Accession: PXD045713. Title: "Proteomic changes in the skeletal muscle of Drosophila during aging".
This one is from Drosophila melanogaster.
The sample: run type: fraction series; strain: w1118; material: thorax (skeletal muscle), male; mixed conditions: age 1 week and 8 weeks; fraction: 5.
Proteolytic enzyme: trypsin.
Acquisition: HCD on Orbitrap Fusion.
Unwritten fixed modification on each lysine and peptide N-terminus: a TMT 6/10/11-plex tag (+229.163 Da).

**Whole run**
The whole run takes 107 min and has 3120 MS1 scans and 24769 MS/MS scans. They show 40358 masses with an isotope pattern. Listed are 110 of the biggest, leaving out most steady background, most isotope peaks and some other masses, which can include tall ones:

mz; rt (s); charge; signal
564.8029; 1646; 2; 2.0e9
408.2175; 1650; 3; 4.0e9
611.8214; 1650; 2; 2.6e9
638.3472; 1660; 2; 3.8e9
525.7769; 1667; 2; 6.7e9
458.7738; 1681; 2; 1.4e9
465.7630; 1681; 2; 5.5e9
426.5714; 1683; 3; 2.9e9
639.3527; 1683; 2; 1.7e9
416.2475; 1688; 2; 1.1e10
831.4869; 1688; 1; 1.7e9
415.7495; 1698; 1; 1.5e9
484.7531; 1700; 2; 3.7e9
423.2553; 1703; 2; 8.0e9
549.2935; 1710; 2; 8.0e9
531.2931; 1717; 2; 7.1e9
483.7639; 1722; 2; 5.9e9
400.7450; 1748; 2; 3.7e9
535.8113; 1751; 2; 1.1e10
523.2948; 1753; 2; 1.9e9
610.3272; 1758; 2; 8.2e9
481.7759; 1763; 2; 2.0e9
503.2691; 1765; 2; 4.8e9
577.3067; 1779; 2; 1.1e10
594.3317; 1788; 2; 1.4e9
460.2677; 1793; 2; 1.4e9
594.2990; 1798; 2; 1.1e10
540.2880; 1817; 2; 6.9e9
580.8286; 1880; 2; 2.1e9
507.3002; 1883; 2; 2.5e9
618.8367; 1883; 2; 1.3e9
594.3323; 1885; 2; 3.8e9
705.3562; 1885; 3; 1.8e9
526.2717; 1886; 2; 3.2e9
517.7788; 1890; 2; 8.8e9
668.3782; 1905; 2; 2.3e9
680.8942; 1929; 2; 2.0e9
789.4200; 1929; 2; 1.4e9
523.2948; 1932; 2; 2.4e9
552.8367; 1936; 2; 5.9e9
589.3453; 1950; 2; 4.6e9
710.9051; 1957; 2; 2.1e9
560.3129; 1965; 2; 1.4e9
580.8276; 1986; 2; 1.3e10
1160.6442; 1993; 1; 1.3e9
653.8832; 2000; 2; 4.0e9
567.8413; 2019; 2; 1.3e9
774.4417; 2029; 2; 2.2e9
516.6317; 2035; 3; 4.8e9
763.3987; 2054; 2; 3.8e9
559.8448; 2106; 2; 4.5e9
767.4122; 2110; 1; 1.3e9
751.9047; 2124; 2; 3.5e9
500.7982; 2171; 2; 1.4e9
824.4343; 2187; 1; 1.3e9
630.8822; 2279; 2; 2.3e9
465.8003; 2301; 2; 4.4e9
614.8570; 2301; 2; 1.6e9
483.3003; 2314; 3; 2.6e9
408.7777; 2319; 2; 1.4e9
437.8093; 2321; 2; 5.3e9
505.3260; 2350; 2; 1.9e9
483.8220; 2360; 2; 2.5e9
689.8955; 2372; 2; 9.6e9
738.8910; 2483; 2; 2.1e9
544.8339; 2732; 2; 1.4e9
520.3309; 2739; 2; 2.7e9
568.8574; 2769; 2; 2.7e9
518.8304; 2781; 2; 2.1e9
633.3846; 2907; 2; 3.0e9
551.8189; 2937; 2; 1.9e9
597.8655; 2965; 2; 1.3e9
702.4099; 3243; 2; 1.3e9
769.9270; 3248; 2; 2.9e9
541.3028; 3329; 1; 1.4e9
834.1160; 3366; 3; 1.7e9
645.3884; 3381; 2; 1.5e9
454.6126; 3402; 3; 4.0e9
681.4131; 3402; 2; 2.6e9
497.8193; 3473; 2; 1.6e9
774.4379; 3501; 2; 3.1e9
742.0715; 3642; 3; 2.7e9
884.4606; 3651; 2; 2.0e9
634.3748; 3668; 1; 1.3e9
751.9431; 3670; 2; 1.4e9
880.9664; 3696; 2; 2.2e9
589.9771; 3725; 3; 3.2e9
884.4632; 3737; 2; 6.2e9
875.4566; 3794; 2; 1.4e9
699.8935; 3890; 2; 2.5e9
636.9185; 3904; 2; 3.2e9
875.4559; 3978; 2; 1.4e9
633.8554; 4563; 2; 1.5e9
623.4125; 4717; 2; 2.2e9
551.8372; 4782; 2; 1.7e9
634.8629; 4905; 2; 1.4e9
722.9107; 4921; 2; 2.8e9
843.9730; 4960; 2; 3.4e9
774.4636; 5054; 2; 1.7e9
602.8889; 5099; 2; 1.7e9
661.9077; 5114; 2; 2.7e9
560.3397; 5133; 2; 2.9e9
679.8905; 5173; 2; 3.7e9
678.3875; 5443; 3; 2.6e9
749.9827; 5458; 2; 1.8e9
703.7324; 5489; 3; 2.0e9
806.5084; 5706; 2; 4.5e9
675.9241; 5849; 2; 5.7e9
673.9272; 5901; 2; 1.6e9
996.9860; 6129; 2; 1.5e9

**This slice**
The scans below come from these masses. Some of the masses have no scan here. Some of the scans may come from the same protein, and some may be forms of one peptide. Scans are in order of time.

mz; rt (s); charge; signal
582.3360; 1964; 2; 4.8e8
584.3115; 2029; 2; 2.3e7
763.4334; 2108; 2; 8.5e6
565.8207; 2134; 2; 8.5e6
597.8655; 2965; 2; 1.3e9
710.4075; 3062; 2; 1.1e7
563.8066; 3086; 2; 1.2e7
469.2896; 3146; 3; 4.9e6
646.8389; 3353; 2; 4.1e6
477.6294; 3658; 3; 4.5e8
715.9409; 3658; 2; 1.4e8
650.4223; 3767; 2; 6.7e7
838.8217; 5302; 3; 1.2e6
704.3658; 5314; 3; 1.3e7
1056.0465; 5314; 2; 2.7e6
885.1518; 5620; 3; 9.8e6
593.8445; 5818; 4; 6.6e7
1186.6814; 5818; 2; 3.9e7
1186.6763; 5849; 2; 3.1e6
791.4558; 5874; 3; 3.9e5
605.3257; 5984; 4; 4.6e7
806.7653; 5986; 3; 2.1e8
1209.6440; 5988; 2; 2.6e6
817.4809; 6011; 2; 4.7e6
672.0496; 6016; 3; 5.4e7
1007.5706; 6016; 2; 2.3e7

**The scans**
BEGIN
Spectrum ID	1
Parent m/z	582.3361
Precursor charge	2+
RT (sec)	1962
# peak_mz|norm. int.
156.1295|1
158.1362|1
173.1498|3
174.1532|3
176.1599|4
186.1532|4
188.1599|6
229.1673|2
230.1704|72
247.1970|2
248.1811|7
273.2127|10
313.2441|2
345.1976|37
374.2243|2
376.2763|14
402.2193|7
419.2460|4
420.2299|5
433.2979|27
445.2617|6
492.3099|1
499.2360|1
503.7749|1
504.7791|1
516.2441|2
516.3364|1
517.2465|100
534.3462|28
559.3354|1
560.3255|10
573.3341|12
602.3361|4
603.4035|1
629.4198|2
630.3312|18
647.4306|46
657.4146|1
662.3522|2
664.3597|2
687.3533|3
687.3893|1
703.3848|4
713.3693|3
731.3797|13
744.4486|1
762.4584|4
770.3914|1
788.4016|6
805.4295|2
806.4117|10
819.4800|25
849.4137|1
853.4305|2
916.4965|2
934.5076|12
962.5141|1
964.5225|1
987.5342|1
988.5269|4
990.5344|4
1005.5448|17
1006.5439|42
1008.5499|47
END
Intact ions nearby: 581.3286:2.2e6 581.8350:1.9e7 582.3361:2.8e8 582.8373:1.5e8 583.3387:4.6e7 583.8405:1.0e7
Ranking: {"DGDLTGK": "secure"}
From: Apolipophorins (apolpp, Q9V496)
Peak annotations: {"517.2465": "b3", "230.1704": "cleaved tag", "647.4306": "y4", "345.1976": "b1", "534.3462": "y3", "433.2979": "y2", "819.4800": "y6", "630.3312": "b4", "376.2763": "y1", "731.3797": "b5", "573.3341": "prec-H2O²⁺", "402.2193": "b2", "788.4016": "b6", "762.4584": "y5", "703.3848": "a5", "602.3361": "a4", "713.3693": "b5-H2O", "374.2243": "a2", "629.4198": "y4-H2O", "499.2360": "b3-H2O", "770.3914": "b6-H2O", "516.3364": "y3-H2O", "744.4486": "y5-H2O"}

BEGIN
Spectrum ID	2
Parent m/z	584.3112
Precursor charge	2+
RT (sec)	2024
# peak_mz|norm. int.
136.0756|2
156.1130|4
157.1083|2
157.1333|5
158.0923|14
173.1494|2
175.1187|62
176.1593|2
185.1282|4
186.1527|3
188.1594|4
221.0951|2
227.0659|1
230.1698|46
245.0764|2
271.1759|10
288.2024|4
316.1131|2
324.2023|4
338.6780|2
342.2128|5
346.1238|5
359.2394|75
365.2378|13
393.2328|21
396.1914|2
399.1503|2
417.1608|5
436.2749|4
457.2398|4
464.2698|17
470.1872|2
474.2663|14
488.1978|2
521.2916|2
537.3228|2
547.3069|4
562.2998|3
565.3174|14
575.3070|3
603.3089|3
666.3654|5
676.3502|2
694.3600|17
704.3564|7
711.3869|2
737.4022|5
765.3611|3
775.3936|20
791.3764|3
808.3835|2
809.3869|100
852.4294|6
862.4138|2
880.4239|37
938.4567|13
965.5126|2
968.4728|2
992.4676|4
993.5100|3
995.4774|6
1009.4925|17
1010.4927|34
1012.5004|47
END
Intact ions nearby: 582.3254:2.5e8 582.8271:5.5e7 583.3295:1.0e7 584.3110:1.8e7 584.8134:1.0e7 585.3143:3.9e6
Ranking: {"YATEDALR": "secure"}
From: Ubiquitin-conjugating enzyme E2 H (UbcE2H, Q7JW03)
Peak annotations: {"809.3869": "b5", "359.2394": "y3", "175.1187": "y1", "230.1698": "cleaved tag", "880.4239": "b6", "393.2328": "b1", "775.3936": "y7", "694.3600": "b4", "464.2698": "b2", "565.3174": "b3", "474.2663": "y4", "158.0923": "y1-NH3", "365.2378": "a1", "271.1759": "y2-NH3", "704.3564": "y6", "852.4294": "a6", "417.1608": "internal ATED", "666.3654": "a4", "157.1333": "internal AL-CO", "342.2128": "y3-NH3", "346.1238": "internal TED", "547.3069": "b3-H2O", "288.2024": "y2", "436.2749": "a2", "185.1282": "internal AL", "457.2398": "y4-NH3", "993.5100": "b7", "603.3089": "y5", "791.3764": "b5-H2O", "575.3070": "prec-H2O²⁺", "537.3228": "a3", "965.5126": "a7", "136.0756": "immonium Y", "245.0764": "internal ED", "316.1131": "internal EDA", "157.1083": "y1-H2O", "862.4138": "b6-H2O", "676.3502": "b4-H2O", "227.0659": "internal ED-H2O"}

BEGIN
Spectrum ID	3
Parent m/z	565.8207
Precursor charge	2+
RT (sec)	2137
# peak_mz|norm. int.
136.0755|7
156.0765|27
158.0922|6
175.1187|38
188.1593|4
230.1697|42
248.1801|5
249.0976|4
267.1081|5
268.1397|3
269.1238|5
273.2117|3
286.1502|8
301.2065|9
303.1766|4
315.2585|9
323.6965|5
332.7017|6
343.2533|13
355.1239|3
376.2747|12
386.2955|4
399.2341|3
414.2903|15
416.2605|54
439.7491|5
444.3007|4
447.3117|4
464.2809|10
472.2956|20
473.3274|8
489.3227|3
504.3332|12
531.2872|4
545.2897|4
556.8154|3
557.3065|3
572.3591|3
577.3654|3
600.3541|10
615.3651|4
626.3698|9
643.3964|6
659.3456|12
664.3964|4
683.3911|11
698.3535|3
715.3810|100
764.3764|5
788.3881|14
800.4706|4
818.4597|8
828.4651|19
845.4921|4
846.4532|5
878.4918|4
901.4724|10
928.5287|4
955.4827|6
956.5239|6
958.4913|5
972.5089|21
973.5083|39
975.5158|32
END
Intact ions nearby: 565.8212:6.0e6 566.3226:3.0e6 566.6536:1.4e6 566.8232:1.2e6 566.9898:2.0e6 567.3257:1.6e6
Ranking: {"LEQDLQR": "probable"}
From: Huntingtin homolog (htt, Q9U999)
Peak annotations: {"715.3810": "b4", "416.2605": "y3", "230.1697": "cleaved tag", "175.1187": "y1", "472.2956": "b2", "828.4651": "b5", "788.3881": "y6", "343.2533": "b1", "659.3456": "y5", "600.3541": "b3", "315.2585": "a1", "286.1502": "y2-NH3", "956.5239": "b6", "158.0922": "y1-NH3", "928.5287": "a6", "800.4706": "a5", "303.1766": "y2", "444.3007": "a2", "531.2872": "y4", "698.3535": "b4-NH3", "556.8154": "prec-H2O²⁺", "399.2341": "y3-NH3", "557.3065": "prec-NH3²⁺", "572.3591": "a3"}

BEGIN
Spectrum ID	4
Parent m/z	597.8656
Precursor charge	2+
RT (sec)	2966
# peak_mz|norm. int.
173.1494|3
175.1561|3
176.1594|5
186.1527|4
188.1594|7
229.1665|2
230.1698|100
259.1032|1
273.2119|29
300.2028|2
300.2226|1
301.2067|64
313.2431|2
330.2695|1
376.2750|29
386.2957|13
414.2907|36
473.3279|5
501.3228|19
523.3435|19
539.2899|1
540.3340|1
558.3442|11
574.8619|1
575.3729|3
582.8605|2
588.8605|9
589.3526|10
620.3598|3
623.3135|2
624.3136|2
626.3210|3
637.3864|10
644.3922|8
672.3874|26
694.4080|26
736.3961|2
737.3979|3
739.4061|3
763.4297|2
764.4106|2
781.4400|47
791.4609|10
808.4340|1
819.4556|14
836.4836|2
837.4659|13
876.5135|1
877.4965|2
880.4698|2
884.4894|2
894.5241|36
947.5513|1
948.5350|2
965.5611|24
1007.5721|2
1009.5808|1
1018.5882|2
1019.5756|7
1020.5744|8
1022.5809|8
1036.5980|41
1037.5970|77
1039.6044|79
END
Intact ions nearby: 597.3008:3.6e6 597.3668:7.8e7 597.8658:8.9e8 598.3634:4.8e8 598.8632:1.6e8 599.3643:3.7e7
Ranking: {"ALSGNFK": "secure"}
From: Apolipophorins (apolpp, Q9V496)
Peak annotations: {"230.1698": "cleaved tag", "301.2067": "b1", "781.4400": "y5", "894.5241": "y6", "414.2907": "b2", "273.2119": "a1", "376.2750": "y1", "672.3874": "b5", "694.4080": "y4", "501.3228": "b3", "523.3435": "y2", "819.4556": "b6", "386.2957": "a2", "558.3442": "b4", "589.3526": "prec-NH3²⁺", "791.4609": "a6", "637.3864": "y3", "588.8605": "prec-H2O²⁺", "644.3922": "a5", "473.3279": "a3", "620.3598": "y3-NH3", "763.4297": "y5-H2O", "764.4106": "y5-NH3", "877.4965": "y6-NH3", "259.1032": "internal SGN", "876.5135": "y6-H2O", "540.3340": "b4-H2O"}

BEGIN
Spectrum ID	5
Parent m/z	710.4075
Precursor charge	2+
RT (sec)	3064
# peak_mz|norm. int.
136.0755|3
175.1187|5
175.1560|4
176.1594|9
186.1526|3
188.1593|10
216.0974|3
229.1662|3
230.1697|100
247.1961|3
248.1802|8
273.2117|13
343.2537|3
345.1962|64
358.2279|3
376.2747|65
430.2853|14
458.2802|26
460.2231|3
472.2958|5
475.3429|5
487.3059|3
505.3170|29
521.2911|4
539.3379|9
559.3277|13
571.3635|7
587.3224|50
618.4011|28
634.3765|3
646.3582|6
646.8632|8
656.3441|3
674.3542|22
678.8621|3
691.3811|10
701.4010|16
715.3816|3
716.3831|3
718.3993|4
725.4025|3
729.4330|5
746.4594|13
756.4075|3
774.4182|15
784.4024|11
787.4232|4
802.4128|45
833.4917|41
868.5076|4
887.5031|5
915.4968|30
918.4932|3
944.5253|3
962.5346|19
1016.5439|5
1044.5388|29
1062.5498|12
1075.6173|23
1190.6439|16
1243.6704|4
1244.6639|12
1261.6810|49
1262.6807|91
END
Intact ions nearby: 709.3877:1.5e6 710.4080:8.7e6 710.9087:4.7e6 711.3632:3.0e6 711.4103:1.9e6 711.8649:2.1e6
Ranking: {"DLESQLEK": "secure"}
From: RE59279p (Dmel\CG3448, Q9VSZ2)
Peak annotations: {"230.1697": "cleaved tag", "376.2747": "y1", "345.1962": "b1", "587.3224": "b3", "802.4128": "b5", "833.4917": "y5", "915.4968": "b6", "505.3170": "y2", "1044.5388": "b7", "618.4011": "y3", "458.2802": "b2", "1075.6173": "y7", "674.3542": "b4", "962.5346": "y6", "701.4010": "prec-H2O²⁺", "774.4182": "a5", "430.2853": "a2", "559.3277": "a3", "746.4594": "y4", "784.4024": "b5-H2O", "646.3582": "a4", "1016.5439": "a7", "887.5031": "a6", "729.4330": "y4-NH3", "944.5253": "y6-H2O", "656.3441": "b4-H2O", "487.3059": "y2-H2O", "216.0974": "internal SQ"}

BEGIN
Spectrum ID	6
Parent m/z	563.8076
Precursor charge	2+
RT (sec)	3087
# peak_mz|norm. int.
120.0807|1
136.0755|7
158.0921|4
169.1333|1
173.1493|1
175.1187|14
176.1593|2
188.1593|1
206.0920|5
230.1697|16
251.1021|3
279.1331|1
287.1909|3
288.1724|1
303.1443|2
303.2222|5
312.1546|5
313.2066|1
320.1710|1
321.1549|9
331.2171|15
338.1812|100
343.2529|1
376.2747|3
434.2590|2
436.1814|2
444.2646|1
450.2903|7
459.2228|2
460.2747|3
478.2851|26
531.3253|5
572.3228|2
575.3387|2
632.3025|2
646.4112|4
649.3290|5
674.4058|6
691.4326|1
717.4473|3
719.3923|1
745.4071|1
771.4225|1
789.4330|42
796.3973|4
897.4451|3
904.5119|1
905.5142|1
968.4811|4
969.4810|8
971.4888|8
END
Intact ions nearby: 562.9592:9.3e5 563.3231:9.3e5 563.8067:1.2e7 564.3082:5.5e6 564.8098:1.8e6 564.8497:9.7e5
Ranking: {"TFPVDYR": "secure"}
From: Apolipophorins (apolpp, Q9V496)
Peak annotations: {"338.1812": "y2", "789.4330": "b5", "478.2851": "b2", "230.1697": "cleaved tag", "331.2171": "b1", "175.1187": "y1", "321.1549": "y2-NH3", "136.0755": "immonium Y", "450.2903": "a2", "674.4058": "b4", "312.1546": "internal PVD", "303.2222": "a1", "649.3290": "y5", "158.0921": "y1-NH3", "796.3973": "y6", "646.4112": "a4", "460.2747": "b2-H2O", "459.2228": "internal FPVD", "632.3025": "y5-NH3", "436.1814": "y3-NH3", "575.3387": "b3", "771.4225": "b5-H2O", "120.0807": "immonium F", "320.1710": "y2-H2O"}

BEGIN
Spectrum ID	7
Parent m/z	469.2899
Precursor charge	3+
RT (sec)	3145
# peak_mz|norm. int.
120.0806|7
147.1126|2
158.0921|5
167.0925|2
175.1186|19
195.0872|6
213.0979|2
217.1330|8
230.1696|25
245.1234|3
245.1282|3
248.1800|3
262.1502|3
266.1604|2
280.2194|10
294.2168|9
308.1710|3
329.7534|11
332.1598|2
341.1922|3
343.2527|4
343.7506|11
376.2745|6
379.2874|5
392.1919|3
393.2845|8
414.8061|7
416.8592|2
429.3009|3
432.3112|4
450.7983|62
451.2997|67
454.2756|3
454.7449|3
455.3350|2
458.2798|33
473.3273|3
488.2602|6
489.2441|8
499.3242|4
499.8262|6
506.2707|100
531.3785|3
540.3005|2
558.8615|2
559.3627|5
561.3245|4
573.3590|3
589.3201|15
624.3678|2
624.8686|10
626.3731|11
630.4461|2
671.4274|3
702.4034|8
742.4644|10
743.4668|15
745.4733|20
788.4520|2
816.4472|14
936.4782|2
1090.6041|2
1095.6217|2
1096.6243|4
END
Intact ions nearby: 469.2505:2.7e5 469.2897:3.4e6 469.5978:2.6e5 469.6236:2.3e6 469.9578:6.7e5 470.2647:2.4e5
Ranking: {"KVVDPFSR": "secure"}
From: Small ribosomal subunit protein eS1 (RpS3A, P55830)
Peak annotations: {"506.2707": "y4", "451.2997": "b4²⁺ iso1", "450.7983": "b4²⁺", "230.1696": "cleaved tag", "175.1186": "y1", "343.7506": "b2²⁺", "294.2168": "b1²⁺", "393.2845": "b3²⁺", "489.2441": "y4-NH3", "120.0806": "immonium F", "488.2602": "y4-H2O", "158.0921": "y1-NH3", "499.3242": "b5²⁺", "245.1234": "y2-NH3", "392.1919": "y3-NH3", "262.1502": "y2", "245.1282": "y4-NH3²⁺", "332.1598": "internal PFS"}

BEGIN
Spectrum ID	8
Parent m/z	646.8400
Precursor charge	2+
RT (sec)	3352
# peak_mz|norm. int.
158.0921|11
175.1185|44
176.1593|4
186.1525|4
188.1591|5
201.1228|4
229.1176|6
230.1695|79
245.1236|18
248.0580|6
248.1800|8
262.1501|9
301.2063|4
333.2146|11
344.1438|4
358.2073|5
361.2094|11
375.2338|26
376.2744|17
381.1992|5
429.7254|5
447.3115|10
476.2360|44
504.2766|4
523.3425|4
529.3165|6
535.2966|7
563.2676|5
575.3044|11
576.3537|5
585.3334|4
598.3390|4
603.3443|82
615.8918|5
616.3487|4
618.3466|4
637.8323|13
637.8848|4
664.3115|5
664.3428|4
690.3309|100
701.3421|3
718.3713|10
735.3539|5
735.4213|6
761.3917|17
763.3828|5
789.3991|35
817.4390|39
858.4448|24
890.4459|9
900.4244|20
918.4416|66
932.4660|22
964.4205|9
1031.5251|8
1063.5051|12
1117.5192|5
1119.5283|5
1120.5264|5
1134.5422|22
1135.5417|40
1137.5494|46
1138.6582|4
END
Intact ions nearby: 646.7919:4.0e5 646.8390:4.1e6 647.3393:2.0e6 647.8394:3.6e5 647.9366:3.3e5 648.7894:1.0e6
Ranking: {"MDVDVEISR": "secure"}
From: Apolipophorins (apolpp, Q9V496)
Peak annotations: {"690.3309": "b4", "603.3443": "y5", "230.1695": "cleaved tag", "918.4416": "b6", "175.1185": "y1", "476.2360": "b2", "817.4390": "y7", "789.3991": "b5", "375.2338": "y3", "932.4660": "y8", "900.4244": "b6-H2O", "245.1236": "y2-NH3", "637.8323": "prec-H2O²⁺", "333.2146": "a1", "361.2094": "b1", "575.3044": "b3", "158.0921": "y1-NH3", "718.3713": "y6", "890.4459": "a6", "262.1501": "y2", "1031.5251": "b7", "229.1176": "internal VE", "358.2073": "y3-NH3", "504.2766": "y4", "585.3334": "y5-H2O", "344.1438": "internal DVE", "201.1228": "internal IS", "701.3421": "y6-NH3"}

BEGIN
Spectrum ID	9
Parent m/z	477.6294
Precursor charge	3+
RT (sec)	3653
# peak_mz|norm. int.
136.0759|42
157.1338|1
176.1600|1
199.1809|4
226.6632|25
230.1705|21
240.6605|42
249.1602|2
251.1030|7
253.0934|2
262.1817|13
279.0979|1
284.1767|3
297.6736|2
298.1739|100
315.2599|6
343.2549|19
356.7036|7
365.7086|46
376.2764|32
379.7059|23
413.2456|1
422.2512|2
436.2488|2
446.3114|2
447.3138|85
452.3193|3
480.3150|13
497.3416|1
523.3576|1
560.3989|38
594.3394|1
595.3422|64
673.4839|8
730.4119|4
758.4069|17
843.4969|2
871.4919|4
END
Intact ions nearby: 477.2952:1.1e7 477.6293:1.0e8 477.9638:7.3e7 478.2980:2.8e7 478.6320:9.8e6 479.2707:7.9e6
Ranking: {"LHDYLIAK": "secure"}
From: Apolipophorins (apolpp, Q9V496)
Peak annotations: {"298.1739": "b3²⁺", "447.3138": "y2", "595.3422": "b3", "240.6605": "b2²⁺", "136.0759": "immonium Y", "560.3989": "y3", "376.2764": "y1", "379.7059": "b4²⁺", "230.1705": "cleaved tag", "343.2549": "b1", "758.4069": "b4", "480.3150": "b2", "673.4839": "y4", "251.1030": "internal DY-CO", "315.2599": "a1", "730.4119": "a4", "871.4919": "b5", "452.3193": "a2", "253.0934": "internal HD", "843.4969": "a5", "436.2488": "b5²⁺", "279.0979": "internal DY"}

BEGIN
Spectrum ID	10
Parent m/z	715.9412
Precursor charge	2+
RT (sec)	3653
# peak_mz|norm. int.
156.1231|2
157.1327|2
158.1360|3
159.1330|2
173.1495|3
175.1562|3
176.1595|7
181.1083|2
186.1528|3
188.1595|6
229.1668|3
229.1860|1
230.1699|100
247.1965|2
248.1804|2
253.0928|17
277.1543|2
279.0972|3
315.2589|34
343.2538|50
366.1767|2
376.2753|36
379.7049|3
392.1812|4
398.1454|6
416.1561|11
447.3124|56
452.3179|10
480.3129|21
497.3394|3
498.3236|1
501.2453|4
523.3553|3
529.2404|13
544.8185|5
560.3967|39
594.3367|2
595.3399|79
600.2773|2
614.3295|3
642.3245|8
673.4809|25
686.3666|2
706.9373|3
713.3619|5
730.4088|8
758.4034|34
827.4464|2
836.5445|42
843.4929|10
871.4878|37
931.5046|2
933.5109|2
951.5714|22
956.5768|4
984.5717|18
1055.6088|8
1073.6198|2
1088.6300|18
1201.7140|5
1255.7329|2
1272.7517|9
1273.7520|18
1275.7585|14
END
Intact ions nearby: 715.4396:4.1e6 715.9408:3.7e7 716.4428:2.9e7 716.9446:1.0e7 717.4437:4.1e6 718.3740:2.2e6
The same neutral mass as scan 9, at another charge and at about the same time. Shared peaks include scan 9's b3, b4, b4²⁺, b5, y1, y2, y3 and y4.
Ranking: {"LHDYLIAK": "secure"}
From: Apolipophorins (apolpp, Q9V496)
Peak annotations: {"230.1699": "cleaved tag", "595.3399": "b3", "447.3124": "y2", "343.2538": "b1", "836.5445": "y5", "560.3967": "y3", "871.4878": "b5", "376.2753": "y1", "758.4034": "b4", "315.2589": "a1", "673.4809": "y4", "951.5714": "y6", "480.3129": "b2", "1088.6300": "y7", "984.5717": "b6", "253.0928": "internal HD", "529.2404": "internal HDYL", "416.1561": "internal HDY", "452.3179": "a2", "843.4929": "a5", "1055.6088": "b7", "730.4088": "a4", "544.8185": "y7²⁺", "392.1812": "internal DYL", "956.5768": "a6", "279.0972": "internal DY", "706.9373": "prec-H2O²⁺", "379.7049": "b4²⁺", "277.1543": "internal YL"}

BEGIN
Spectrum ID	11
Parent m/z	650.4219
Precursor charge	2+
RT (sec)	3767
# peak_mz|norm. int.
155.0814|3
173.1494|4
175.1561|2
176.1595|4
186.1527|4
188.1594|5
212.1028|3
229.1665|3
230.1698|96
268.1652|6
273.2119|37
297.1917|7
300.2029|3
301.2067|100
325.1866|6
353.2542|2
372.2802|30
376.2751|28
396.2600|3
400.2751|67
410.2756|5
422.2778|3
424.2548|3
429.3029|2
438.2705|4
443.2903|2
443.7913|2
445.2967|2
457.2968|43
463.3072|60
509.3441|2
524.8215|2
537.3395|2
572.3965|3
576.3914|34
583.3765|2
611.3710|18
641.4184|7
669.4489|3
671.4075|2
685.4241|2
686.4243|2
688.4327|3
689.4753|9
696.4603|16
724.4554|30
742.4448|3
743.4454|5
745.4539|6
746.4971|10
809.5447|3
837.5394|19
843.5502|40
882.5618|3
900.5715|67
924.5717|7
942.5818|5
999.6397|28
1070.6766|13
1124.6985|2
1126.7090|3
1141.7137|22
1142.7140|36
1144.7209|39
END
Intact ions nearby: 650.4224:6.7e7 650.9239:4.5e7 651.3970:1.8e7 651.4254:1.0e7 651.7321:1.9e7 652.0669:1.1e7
Ranking: {"AVGPGLISK": "secure"}
From: Zinc finger protein on ecdysone puffs (Pep, P41073)
Peak annotations: {"301.2067": "b1", "230.1698": "cleaved tag", "400.2751": "b2", "900.5715": "y7", "463.3072": "y2", "457.2968": "b3", "843.5502": "y6", "273.2119": "a1", "576.3914": "y3", "724.4554": "b6", "372.2802": "a2", "376.2751": "y1", "999.6397": "y8", "837.5394": "b7", "611.3710": "b5", "696.4603": "a6", "746.4971": "y5", "689.4753": "y4", "641.4184": "prec-H2O²⁺", "924.5717": "b8", "325.1866": "internal GPGL", "268.1652": "internal PGL", "809.5447": "a7", "422.2778": "y6²⁺", "212.1028": "internal GPG", "155.0814": "internal GP", "882.5618": "y7-H2O", "429.3029": "a3", "445.2967": "y2-H2O", "583.3765": "a5"}

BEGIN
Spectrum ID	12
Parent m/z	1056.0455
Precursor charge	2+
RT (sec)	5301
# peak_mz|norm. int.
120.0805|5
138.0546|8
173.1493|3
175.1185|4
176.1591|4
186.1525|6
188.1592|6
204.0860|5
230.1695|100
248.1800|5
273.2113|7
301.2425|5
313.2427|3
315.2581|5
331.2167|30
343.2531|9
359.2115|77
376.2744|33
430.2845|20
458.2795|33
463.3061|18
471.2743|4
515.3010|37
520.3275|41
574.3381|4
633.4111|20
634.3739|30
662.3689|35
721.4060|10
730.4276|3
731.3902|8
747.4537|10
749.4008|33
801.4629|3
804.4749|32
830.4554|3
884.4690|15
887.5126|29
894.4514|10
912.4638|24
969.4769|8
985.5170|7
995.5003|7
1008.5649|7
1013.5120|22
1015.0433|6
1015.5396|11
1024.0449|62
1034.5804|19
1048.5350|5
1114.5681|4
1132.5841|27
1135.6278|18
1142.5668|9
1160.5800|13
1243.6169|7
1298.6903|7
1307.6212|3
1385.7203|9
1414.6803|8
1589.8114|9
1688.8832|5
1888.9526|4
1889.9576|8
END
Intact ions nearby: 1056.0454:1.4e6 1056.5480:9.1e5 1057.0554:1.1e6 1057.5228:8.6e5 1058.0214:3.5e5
Ranking: {"EVGFSYTFM[Oxidation]GNLGSK": "secure"}
From: Apolipophorins (apolpp, Q9V496)
Peak annotations: {"230.1695": "cleaved tag", "359.2115": "b1", "1024.0449": "prec-CH4SO²⁺", "520.3275": "y3", "515.3010": "b3", "662.3689": "b4", "376.2744": "y1", "749.4008": "b5", "458.2795": "b2", "804.4749": "y6", "634.3739": "a4", "331.2167": "a1", "887.5126": "y7-CH4SO", "1132.5841": "a8", "912.4638": "b6", "1013.5120": "b7", "633.4111": "y4", "430.2845": "a2", "1034.5804": "y8-CH4SO", "463.3061": "y2", "1135.6278": "y9-CH4SO", "884.4690": "a6", "1160.5800": "b8", "747.4537": "y5", "721.4060": "a5", "894.4514": "b6-H2O", "1589.8114": "y13-CH4SO", "1142.5668": "b8-H2O", "1385.7203": "y11-CH4SO", "1414.6803": "b11-CH4SO", "731.3902": "b5-H2O", "985.5170": "a7", "995.5003": "b7-H2O", "1298.6903": "y10-CH4SO", "1243.6169": "b9-CH4SO", "1688.8832": "y14-CH4SO", "120.0805": "immonium F", "730.4276": "y5-NH3", "1307.6212": "b9"}

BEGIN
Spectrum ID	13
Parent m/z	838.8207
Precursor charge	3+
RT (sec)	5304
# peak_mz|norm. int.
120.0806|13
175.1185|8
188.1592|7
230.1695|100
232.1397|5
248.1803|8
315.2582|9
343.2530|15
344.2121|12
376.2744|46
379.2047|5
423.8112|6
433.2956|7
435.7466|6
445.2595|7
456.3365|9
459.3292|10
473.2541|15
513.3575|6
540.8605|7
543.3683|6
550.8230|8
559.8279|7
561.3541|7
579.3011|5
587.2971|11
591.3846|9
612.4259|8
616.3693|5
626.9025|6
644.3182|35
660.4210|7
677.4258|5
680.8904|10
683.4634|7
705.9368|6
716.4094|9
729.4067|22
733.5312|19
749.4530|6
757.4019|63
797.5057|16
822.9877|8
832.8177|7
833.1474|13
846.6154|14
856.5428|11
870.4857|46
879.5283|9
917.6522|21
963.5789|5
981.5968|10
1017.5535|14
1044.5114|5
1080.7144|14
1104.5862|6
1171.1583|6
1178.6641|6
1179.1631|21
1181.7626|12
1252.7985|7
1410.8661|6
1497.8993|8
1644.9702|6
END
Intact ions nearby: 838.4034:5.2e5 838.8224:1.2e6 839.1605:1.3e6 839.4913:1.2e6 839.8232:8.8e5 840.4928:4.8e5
Ranking: {"NENGIIFSGTATYALKK": "secure"}
From: Apolipophorins (apolpp, Q9V496)
Peak annotations: {"230.1695": "cleaved tag", "757.4019": "b5", "376.2744": "y1", "870.4857": "b6", "644.3182": "b4", "729.4067": "a5", "917.6522": "y4", "733.5312": "y2", "473.2541": "b2", "1017.5535": "b7", "846.6154": "y3", "1080.7144": "y5", "120.0806": "immonium F", "833.1474": "prec-NH3³⁺", "1181.7626": "y6", "344.2121": "b1", "587.2971": "b3", "459.3292": "y4²⁺", "591.3846": "y6²⁺", "879.5283": "y12²⁺", "822.9877": "y11²⁺", "1497.8993": "y10", "540.8605": "y5²⁺", "445.2595": "a2", "832.8177": "prec-H2O³⁺", "1252.7985": "y7", "1644.9702": "y11", "749.4530": "y10²⁺", "1410.8661": "y9", "1104.5862": "b8", "626.9025": "y7²⁺", "705.9368": "y9²⁺", "423.8112": "y3²⁺", "677.4258": "y8²⁺"}

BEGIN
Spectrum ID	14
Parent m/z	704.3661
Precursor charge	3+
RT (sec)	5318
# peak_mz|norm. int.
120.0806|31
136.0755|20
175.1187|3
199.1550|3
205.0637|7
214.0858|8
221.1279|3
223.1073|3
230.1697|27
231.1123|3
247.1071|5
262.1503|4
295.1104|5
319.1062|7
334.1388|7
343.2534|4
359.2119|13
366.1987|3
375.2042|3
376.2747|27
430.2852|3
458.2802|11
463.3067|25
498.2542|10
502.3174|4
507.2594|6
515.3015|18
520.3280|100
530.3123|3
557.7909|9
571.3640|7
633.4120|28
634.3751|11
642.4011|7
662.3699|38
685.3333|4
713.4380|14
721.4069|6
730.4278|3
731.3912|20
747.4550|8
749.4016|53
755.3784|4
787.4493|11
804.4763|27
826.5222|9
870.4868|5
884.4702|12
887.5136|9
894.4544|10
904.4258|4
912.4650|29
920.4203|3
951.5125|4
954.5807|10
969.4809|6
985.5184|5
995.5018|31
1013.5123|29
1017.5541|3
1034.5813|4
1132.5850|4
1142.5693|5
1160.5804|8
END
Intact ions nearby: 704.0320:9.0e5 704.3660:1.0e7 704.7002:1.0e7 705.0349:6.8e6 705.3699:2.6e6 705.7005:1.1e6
The same neutral mass as scan 12, in a different charge state and at about the same time. Recurring here: scan 12's b7, b8, y1, y2, y3, y4, y5 and y6.
Ranking: {"EVGFSYTFM[Oxidation]GNLGSK": "secure"}
From: Apolipophorins (apolpp, Q9V496)
Peak annotations: {"520.3280": "y3", "749.4016": "b5", "662.3699": "b4", "995.5018": "b7-H2O", "120.0806": "immonium F", "1013.5123": "b7", "912.4650": "b6", "633.4120": "y4", "376.2747": "y1", "804.4763": "y6", "230.1697": "cleaved tag", "463.3067": "y2", "136.0755": "immonium Y", "731.3912": "b5-H2O", "515.3015": "b3", "359.2119": "b1", "884.4702": "a6", "634.3751": "a4", "458.2802": "b2", "787.4493": "y6-NH3", "894.4544": "b6-H2O", "887.5136": "y7-CH4SO", "747.4550": "y5", "1160.5804": "b8", "319.1062": "internal M[Oxidation]GN", "205.0637": "internal M[Oxidation]G", "721.4069": "a5", "985.5184": "a7", "295.1104": "internal FM[Oxidation]", "1142.5693": "b8-H2O", "1132.5850": "a8", "502.3174": "y3-H2O", "1034.5813": "y8-CH4SO", "951.5125": "y7", "430.2852": "a2", "730.4278": "y5-NH3"}

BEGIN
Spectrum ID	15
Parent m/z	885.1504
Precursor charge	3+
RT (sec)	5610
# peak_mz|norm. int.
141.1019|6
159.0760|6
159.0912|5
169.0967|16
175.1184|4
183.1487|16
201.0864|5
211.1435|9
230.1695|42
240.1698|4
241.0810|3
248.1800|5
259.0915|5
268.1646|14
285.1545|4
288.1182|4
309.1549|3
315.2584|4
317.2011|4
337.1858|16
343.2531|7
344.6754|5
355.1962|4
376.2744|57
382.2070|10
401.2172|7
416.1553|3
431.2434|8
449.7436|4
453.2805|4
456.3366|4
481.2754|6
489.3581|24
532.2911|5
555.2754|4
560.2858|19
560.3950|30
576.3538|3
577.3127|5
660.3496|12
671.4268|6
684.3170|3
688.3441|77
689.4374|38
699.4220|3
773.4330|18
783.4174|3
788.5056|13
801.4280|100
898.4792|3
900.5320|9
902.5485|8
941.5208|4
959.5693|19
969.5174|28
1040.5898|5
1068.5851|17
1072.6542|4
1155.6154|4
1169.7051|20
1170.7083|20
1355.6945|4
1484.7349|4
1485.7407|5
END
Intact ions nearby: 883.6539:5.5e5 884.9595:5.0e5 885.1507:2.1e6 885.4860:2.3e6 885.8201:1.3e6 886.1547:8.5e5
Ranking: {"SNEQLPAVSAEEPLGNVEAIK": "secure"}
From: JNK-interacting protein 3 (syd, Q9GQF1)
Peak annotations: {"801.4280": "b5", "688.3441": "b4", "376.2744": "y1", "230.1695": "cleaved tag", "689.4374": "y4", "560.3950": "y3", "969.5174": "b7", "489.3581": "y2", "1170.7083": "y9 iso1", "1169.7051": "y9", "560.2858": "b3", "959.5693": "y7", "773.4330": "a5", "1068.5851": "b8", "183.1487": "internal LP-CO", "169.0967": "internal PA", "268.1646": "internal PAV", "788.5056": "y5", "660.3496": "a4", "382.2070": "internal PLGN", "211.1435": "internal LP", "902.5485": "y6", "431.2434": "b2", "141.1019": "internal PA-CO", "671.4268": "y4-H2O", "481.2754": "internal PLGNV", "159.0760": "internal SA", "1485.7407": "b12 iso1", "259.0915": "internal EE", "201.0864": "internal AE", "1040.5898": "a8", "532.2911": "a3", "1355.6945": "b11", "288.1182": "internal SAE", "317.2011": "b1", "1484.7349": "b12", "1155.6154": "b9", "355.1962": "internal PAVS", "941.5208": "a7", "555.2754": "internal PAVSAE", "1072.6542": "y8", "285.1545": "internal LGN", "241.0810": "internal EE-H2O", "576.3538": "y9-H2O²⁺", "783.4174": "b5-H2O", "898.4792": "b6"}

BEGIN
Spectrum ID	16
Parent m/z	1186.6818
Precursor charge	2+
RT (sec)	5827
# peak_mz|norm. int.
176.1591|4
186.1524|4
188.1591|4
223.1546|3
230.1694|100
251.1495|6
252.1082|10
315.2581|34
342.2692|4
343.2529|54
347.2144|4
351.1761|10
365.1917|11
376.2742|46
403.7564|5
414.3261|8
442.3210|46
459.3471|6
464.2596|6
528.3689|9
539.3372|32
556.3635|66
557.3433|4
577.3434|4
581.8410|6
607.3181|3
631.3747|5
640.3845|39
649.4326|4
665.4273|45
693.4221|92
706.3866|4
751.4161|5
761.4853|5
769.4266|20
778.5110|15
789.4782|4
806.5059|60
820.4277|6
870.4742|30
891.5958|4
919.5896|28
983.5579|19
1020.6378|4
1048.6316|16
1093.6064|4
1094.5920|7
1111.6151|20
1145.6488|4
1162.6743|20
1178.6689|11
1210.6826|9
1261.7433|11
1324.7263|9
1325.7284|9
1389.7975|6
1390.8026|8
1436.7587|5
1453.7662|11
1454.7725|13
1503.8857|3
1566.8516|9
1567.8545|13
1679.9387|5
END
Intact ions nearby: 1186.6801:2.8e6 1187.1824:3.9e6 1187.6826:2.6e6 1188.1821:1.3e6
Ranking: {"IVNHLIENVQLTETYK": "secure"}
From: Apolipophorins (apolpp, Q9V496)
Peak annotations: {"230.1694": "cleaved tag", "693.4221": "b4", "556.3635": "b3", "806.5059": "b5", "343.2529": "b1", "442.3210": "b2", "376.2742": "y1", "665.4273": "a4", "640.3845": "y3", "315.2581": "a1", "539.3372": "y2", "870.4742": "y5", "919.5896": "b6", "769.4266": "y4", "1162.6743": "b8", "1111.6151": "y7", "983.5579": "y6", "1048.6316": "b7", "778.5110": "a5", "1454.7725": "y10 iso1", "1567.8545": "y11 iso1", "365.1917": "internal NHL", "1453.7662": "y10", "1261.7433": "b9", "252.1082": "internal NH", "351.1761": "internal VNH", "1325.7284": "y9 iso1", "528.3689": "a3", "1324.7263": "y9", "1566.8516": "y11", "1210.6826": "y8", "1390.8026": "b10 iso1", "414.3261": "a2", "1094.5920": "y7-NH3", "581.8410": "b8²⁺", "464.2596": "internal VNHL", "1389.7975": "b10", "251.1495": "internal HL", "751.4161": "y4-H2O", "1679.9387": "y12", "631.3747": "b9²⁺", "891.5958": "a6", "1093.6064": "y7-H2O", "1020.6378": "a7", "1145.6488": "b8-NH3", "789.4782": "b5-NH3", "223.1546": "internal HL-CO"}

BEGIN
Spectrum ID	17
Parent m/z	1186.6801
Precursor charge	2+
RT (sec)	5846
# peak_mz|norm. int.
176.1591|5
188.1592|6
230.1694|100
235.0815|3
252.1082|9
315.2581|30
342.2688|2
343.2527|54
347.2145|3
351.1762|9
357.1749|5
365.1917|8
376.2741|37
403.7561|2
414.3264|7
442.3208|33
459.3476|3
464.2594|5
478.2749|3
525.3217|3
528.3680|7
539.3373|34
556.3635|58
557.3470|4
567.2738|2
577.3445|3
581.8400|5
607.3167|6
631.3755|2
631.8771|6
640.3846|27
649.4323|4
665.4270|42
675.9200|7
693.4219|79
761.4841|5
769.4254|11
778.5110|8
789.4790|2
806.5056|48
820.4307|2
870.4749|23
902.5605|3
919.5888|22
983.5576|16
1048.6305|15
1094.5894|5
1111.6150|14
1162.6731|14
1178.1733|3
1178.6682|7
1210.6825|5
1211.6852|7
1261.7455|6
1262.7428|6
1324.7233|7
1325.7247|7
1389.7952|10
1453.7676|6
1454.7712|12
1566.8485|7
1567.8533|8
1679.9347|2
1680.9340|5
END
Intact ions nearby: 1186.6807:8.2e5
Same precursor as scan 16 and at about the same time. The peaks in common include that scan's y5, y6, y7, y8, y9, y10, y11 and y12.
Ranking: {"IVNHLIENVQLTETYK": "secure"}
From: Apolipophorins (apolpp, Q9V496)
Peak annotations: {"230.1694": "cleaved tag", "693.4219": "b4", "556.3635": "b3", "343.2527": "b1", "806.5056": "b5", "665.4270": "a4", "376.2741": "y1", "539.3373": "y2", "442.3208": "b2", "315.2581": "a1", "640.3846": "y3", "870.4749": "y5", "919.5888": "b6", "983.5576": "y6", "1048.6305": "b7", "1111.6150": "y7", "1162.6731": "b8", "769.4254": "y4", "1389.7952": "b10", "351.1762": "internal VNH", "252.1082": "internal NH", "1567.8533": "y11 iso1", "778.5110": "a5", "365.1917": "internal NHL", "528.3680": "a3", "1325.7247": "y9 iso1", "414.3264": "a2", "1178.6682": "prec-NH3²⁺ iso1", "1211.6852": "y8 iso1", "1566.8485": "y11", "1324.7233": "y9", "1262.7428": "b9 iso1", "1261.7455": "b9", "1453.7676": "y10", "464.2594": "internal VNHL", "1210.6825": "y8", "1094.5894": "y7-NH3", "357.1749": "internal IEN", "581.8400": "b8²⁺", "478.2749": "internal NHLI", "1178.1733": "prec-NH3²⁺", "902.5605": "b6-NH3", "1679.9347": "y12", "631.3755": "b9²⁺", "789.4790": "b5-NH3"}

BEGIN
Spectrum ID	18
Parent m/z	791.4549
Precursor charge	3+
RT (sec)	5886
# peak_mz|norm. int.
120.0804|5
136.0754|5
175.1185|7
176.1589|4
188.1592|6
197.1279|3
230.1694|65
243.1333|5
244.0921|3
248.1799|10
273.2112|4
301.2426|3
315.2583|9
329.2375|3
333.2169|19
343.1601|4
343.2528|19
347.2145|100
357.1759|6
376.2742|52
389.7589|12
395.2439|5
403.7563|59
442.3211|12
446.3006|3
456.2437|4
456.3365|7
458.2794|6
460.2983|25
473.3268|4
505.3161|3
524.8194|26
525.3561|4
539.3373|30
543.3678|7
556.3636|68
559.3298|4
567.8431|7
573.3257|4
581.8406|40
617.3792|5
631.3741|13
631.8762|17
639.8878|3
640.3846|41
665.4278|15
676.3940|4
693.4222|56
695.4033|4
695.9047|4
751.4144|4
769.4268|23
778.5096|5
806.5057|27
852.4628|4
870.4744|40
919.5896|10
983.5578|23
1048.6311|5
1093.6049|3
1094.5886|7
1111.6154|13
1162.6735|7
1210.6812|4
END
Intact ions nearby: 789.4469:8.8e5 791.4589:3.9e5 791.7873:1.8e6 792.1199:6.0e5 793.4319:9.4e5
Same neutral mass as scan 17, in a different charge state. The peaks in common include that scan's y1, y2, y3, y4, y5, y6, y7 and y8.
Ranking: {"IVNHLIENVQLTETYK": "secure"}
From: Apolipophorins (apolpp, Q9V496)
Peak annotations: {"347.2145": "b4²⁺", "556.3636": "b3", "230.1694": "cleaved tag", "403.7563": "b5²⁺", "693.4222": "b4", "376.2742": "y1", "640.3846": "y3", "581.8406": "b8²⁺", "870.4744": "y5", "539.3373": "y2", "806.5057": "b5", "524.8194": "b7²⁺", "460.2983": "b6²⁺", "769.4268": "y4", "983.5578": "y6", "343.2528": "b1", "631.8762": "b9²⁺ iso1", "665.4278": "a4", "1111.6154": "y7", "631.3741": "b9²⁺", "442.3211": "b2", "919.5896": "b6", "315.2583": "a1", "1094.5886": "y7-NH3", "1162.6735": "b8", "357.1759": "internal IEN", "778.5096": "a5", "1048.6311": "b7", "136.0754": "immonium Y", "243.1333": "internal IE", "395.2439": "b5-NH3²⁺", "573.3257": "b8-NH3²⁺", "852.4628": "y5-H2O", "676.3940": "b4-NH3", "751.4144": "y4-H2O", "695.9047": "b10²⁺ iso1", "695.4033": "b10²⁺", "456.2437": "internal IENV", "1210.6812": "y8", "343.1601": "internal ENV", "244.0921": "internal EN", "1093.6049": "y7-H2O"}

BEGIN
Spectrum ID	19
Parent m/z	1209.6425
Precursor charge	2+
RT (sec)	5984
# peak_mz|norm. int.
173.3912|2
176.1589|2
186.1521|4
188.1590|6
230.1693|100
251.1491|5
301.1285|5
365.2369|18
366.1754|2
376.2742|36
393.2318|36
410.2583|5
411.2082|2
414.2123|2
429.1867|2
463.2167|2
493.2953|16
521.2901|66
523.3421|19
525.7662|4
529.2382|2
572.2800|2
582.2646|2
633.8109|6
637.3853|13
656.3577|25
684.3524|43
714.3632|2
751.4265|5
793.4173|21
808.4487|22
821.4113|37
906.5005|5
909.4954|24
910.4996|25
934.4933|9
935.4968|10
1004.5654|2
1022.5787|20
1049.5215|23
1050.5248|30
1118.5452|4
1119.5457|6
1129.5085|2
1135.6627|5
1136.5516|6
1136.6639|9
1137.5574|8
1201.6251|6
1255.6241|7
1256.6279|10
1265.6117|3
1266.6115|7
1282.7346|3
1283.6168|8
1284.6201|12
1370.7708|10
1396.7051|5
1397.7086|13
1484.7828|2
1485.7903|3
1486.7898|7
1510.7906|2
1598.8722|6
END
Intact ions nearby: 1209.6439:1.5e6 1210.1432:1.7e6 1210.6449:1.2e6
Ranking: {"YQYHLDSFIITGNNFK": "secure"}
From: Apolipophorins (apolpp, Q9V496)
Peak annotations: {"230.1693": "cleaved tag", "521.2901": "b2", "684.3524": "b3", "821.4113": "b4", "393.2318": "b1", "376.2742": "y1", "1050.5248": "b6 iso1", "910.4996": "y6 iso1", "656.3577": "a3", "909.4954": "y6", "1049.5215": "b6", "808.4487": "y5", "793.4173": "a4", "1022.5787": "y7", "523.3421": "y2", "365.2369": "a1", "493.2953": "a2", "637.3853": "y3", "1284.6201": "b8 iso1", "935.4968": "b5 iso1", "1256.6279": "a8 iso1", "934.4933": "b5", "1283.6168": "b8", "1255.6241": "a8", "1136.5516": "b7", "251.1491": "internal HL", "1135.6627": "y8", "1396.7051": "b9", "751.4265": "y4", "301.1285": "internal YH", "906.5005": "a5", "1118.5452": "b7-H2O", "1265.6117": "b8-H2O", "1282.7346": "y9", "1485.7903": "y11 iso1", "366.1754": "internal HLD", "463.2167": "internal LDSF", "429.1867": "internal QYH", "1484.7828": "y11", "529.2382": "internal YHLD", "414.2123": "internal YHL", "1004.5654": "y7-H2O"}

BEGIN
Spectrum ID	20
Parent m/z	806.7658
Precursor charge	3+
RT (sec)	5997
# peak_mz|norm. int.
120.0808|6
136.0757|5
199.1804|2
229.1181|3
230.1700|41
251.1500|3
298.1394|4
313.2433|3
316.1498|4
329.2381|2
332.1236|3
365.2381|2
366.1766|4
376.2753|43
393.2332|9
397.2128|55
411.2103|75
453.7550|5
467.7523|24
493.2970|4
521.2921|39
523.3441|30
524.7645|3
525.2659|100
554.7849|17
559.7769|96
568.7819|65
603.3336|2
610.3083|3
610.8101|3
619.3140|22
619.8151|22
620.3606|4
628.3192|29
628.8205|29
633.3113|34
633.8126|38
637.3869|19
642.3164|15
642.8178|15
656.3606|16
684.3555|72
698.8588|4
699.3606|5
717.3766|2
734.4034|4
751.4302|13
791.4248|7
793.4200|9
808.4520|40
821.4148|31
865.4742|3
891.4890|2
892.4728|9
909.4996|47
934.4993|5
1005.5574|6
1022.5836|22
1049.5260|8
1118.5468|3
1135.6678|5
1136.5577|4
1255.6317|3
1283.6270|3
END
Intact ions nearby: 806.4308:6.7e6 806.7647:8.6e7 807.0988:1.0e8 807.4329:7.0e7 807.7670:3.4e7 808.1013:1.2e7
Same neutral mass as scan 19, at another charge and at about the same time. Shared peaks include scan 19's y1, y2, y3, y4, y5, y6, y7 and y8.
Ranking: {"YQYHLDSFIITGNNFK": "secure"}
From: Apolipophorins (apolpp, Q9V496)
Peak annotations: {"525.2659": "b6²⁺", "559.7769": "b7-H2O²⁺", "411.2103": "b4²⁺", "684.3555": "b3", "568.7819": "b7²⁺", "909.4996": "y6", "376.2753": "y1", "230.1700": "cleaved tag", "808.4520": "y5", "521.2921": "b2", "633.8126": "b8-H2O²⁺ iso1", "633.3113": "b8-H2O²⁺", "821.4148": "b4", "523.3441": "y2", "467.7523": "b5²⁺", "1022.5836": "y7", "637.3869": "y3", "656.3606": "a3", "642.8178": "b8²⁺ iso1", "642.3164": "b8²⁺", "751.4302": "y4", "892.4728": "y6-NH3", "793.4200": "a4", "393.2332": "b1", "1049.5260": "b6", "791.4248": "y5-NH3", "120.0808": "immonium F", "1005.5574": "y7-NH3", "934.4993": "b5", "136.0757": "immonium Y", "699.3606": "b9²⁺ iso1", "1135.6678": "y8", "698.8588": "b9²⁺", "366.1766": "internal HLD", "316.1498": "internal LDS", "493.2970": "a2", "734.4034": "y4-NH3", "298.1394": "internal LDS-H2O", "620.3606": "y3-NH3", "1136.5577": "b7", "229.1181": "internal LD", "1118.5468": "b7-H2O", "1283.6270": "b8", "251.1500": "internal HL", "1255.6317": "a8", "891.4890": "y6-H2O", "365.2381": "a1"}

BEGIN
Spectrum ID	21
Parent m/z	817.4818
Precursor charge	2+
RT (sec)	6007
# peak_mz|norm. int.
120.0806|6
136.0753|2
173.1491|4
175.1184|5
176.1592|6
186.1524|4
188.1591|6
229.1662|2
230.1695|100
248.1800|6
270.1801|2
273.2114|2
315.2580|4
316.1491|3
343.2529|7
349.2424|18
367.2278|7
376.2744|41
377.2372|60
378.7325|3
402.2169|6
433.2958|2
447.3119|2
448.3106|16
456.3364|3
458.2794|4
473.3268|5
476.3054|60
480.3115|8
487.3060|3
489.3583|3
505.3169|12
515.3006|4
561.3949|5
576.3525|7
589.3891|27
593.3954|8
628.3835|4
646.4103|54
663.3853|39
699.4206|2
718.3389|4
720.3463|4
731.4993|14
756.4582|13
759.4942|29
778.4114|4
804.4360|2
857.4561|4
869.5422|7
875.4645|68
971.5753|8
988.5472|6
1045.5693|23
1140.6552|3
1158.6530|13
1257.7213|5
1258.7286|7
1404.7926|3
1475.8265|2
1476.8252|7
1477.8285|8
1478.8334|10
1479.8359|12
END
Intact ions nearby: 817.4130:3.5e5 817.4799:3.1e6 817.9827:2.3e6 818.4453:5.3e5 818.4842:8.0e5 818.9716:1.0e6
Ranking: {"FVIGLPDSAEK": "secure"}
From: Acyl-coenzyme A oxidase (Acox3, B7Z028)
Peak annotations: {"230.1695": "cleaved tag", "875.4645": "y6", "377.2372": "b1", "476.3054": "b2", "646.4103": "b4", "376.2744": "y1", "663.3853": "y4", "759.4942": "b5", "589.3891": "b3", "1045.5693": "y8", "349.2424": "a1", "448.3106": "a2", "731.4993": "a5", "1158.6530": "y9", "505.3169": "y2", "971.5753": "b7", "1258.7286": "y10 iso1", "576.3525": "y3", "988.5472": "y7", "120.0806": "immonium F", "1257.7213": "y10", "561.3949": "a3", "778.4114": "y5", "857.4561": "y6-H2O", "487.3060": "y2-H2O", "270.1801": "internal VIG"}

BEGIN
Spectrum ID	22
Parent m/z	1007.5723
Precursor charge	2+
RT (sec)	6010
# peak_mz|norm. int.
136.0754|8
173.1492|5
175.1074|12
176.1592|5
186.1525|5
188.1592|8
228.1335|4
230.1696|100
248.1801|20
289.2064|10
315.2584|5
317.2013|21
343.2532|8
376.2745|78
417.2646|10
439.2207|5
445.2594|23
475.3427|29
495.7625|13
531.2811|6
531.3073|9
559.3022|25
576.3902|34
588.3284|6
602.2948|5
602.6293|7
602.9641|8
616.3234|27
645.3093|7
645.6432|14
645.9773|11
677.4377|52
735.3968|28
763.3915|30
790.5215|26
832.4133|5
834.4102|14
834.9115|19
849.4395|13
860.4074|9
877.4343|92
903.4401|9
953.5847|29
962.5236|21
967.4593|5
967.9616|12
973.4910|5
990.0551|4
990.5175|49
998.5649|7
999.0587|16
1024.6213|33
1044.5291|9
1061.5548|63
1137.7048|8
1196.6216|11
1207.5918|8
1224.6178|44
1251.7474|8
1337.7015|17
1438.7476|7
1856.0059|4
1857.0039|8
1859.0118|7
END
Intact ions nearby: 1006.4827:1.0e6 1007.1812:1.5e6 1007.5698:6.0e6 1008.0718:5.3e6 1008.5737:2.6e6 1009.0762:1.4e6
Ranking: {"SQNGFNIAYITTVK": "secure"}
From: Apolipophorins (apolpp, Q9V496)
Peak annotations: {"230.1696": "cleaved tag", "877.4343": "b6", "376.2745": "y1", "1061.5548": "b8", "677.4377": "y4", "990.5175": "b7", "1224.6178": "b9", "576.3902": "y3", "1024.6213": "y7", "763.3915": "b5", "475.3427": "y2", "953.5847": "y6", "735.3968": "a5", "616.3234": "b4", "790.5215": "y5", "559.3022": "b3", "445.2594": "b2", "317.2013": "b1", "962.5236": "a7", "1337.7015": "b10", "999.0587": "prec-NH3²⁺", "849.4395": "a6", "1196.6216": "a9", "417.2646": "a2", "289.2064": "a1", "531.3073": "a3", "1044.5291": "b8-NH3", "860.4074": "b6-NH3", "1137.7048": "y8", "1207.5918": "b9-NH3", "136.0754": "immonium Y", "1251.7474": "y9", "998.5649": "prec-H2O²⁺", "1438.7476": "b11", "588.3284": "a4", "973.4910": "b7-NH3", "228.1335": "internal NI"}

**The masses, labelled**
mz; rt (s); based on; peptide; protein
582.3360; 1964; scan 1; DGDLTGK; apolpp
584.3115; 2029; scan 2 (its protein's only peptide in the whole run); YATEDALR; UbcE2H (rests on one peptide)
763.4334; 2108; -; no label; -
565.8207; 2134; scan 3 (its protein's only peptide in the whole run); LEQDLQR; htt (rests on one peptide)
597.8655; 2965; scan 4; ALSGNFK; apolpp
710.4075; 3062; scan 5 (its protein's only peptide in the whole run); DLESQLEK; RE59279p (Q9VSZ2) (rests on one peptide)
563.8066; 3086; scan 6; TFPVDYR; apolpp
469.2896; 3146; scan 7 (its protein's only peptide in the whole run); KVVDPFSR; RpS3A (rests on one peptide)
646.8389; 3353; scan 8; MDVDVEISR; apolpp
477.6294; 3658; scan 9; LHDYLIAK; apolpp
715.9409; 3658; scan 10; LHDYLIAK; apolpp
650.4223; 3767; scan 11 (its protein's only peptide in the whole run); AVGPGLISK; Pep (rests on one peptide)
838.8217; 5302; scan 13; NENGIIFSGTATYALKK; apolpp
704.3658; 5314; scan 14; EVGFSYTFM[Oxidation]GNLGSK; apolpp
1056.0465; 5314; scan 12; EVGFSYTFM[Oxidation]GNLGSK; apolpp
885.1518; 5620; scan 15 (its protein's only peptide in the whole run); SNEQLPAVSAEEPLGNVEAIK; syd (rests on one peptide)
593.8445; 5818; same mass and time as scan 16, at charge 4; IVNHLIENVQLTETYK; apolpp
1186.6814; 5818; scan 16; IVNHLIENVQLTETYK; apolpp
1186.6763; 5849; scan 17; IVNHLIENVQLTETYK; apolpp
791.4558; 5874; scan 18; IVNHLIENVQLTETYK; apolpp
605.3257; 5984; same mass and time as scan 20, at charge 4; YQYHLDSFIITGNNFK; apolpp
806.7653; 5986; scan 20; YQYHLDSFIITGNNFK; apolpp
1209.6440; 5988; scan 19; YQYHLDSFIITGNNFK; apolpp
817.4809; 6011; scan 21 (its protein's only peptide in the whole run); FVIGLPDSAEK; Acox3 (rests on one peptide)
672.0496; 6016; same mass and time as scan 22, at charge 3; SQNGFNIAYITTVK; apolpp
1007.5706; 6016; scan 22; SQNGFNIAYITTVK; apolpp

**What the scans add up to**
- Scans 1, 4, 6, 8, 9, 10, 12, 13, 14, 16, 17, 18, 19, 20 and 22: 10 peptides of Apolipophorins (apolpp, Q9V496). These scans cover residues 229-244, 598-604, 1271-1279, 1781-1787, 1960-1976, 1995-2001, 2014-2028, 2105-2120, 2253-2266 and 2679-2686 of its 3351 residues.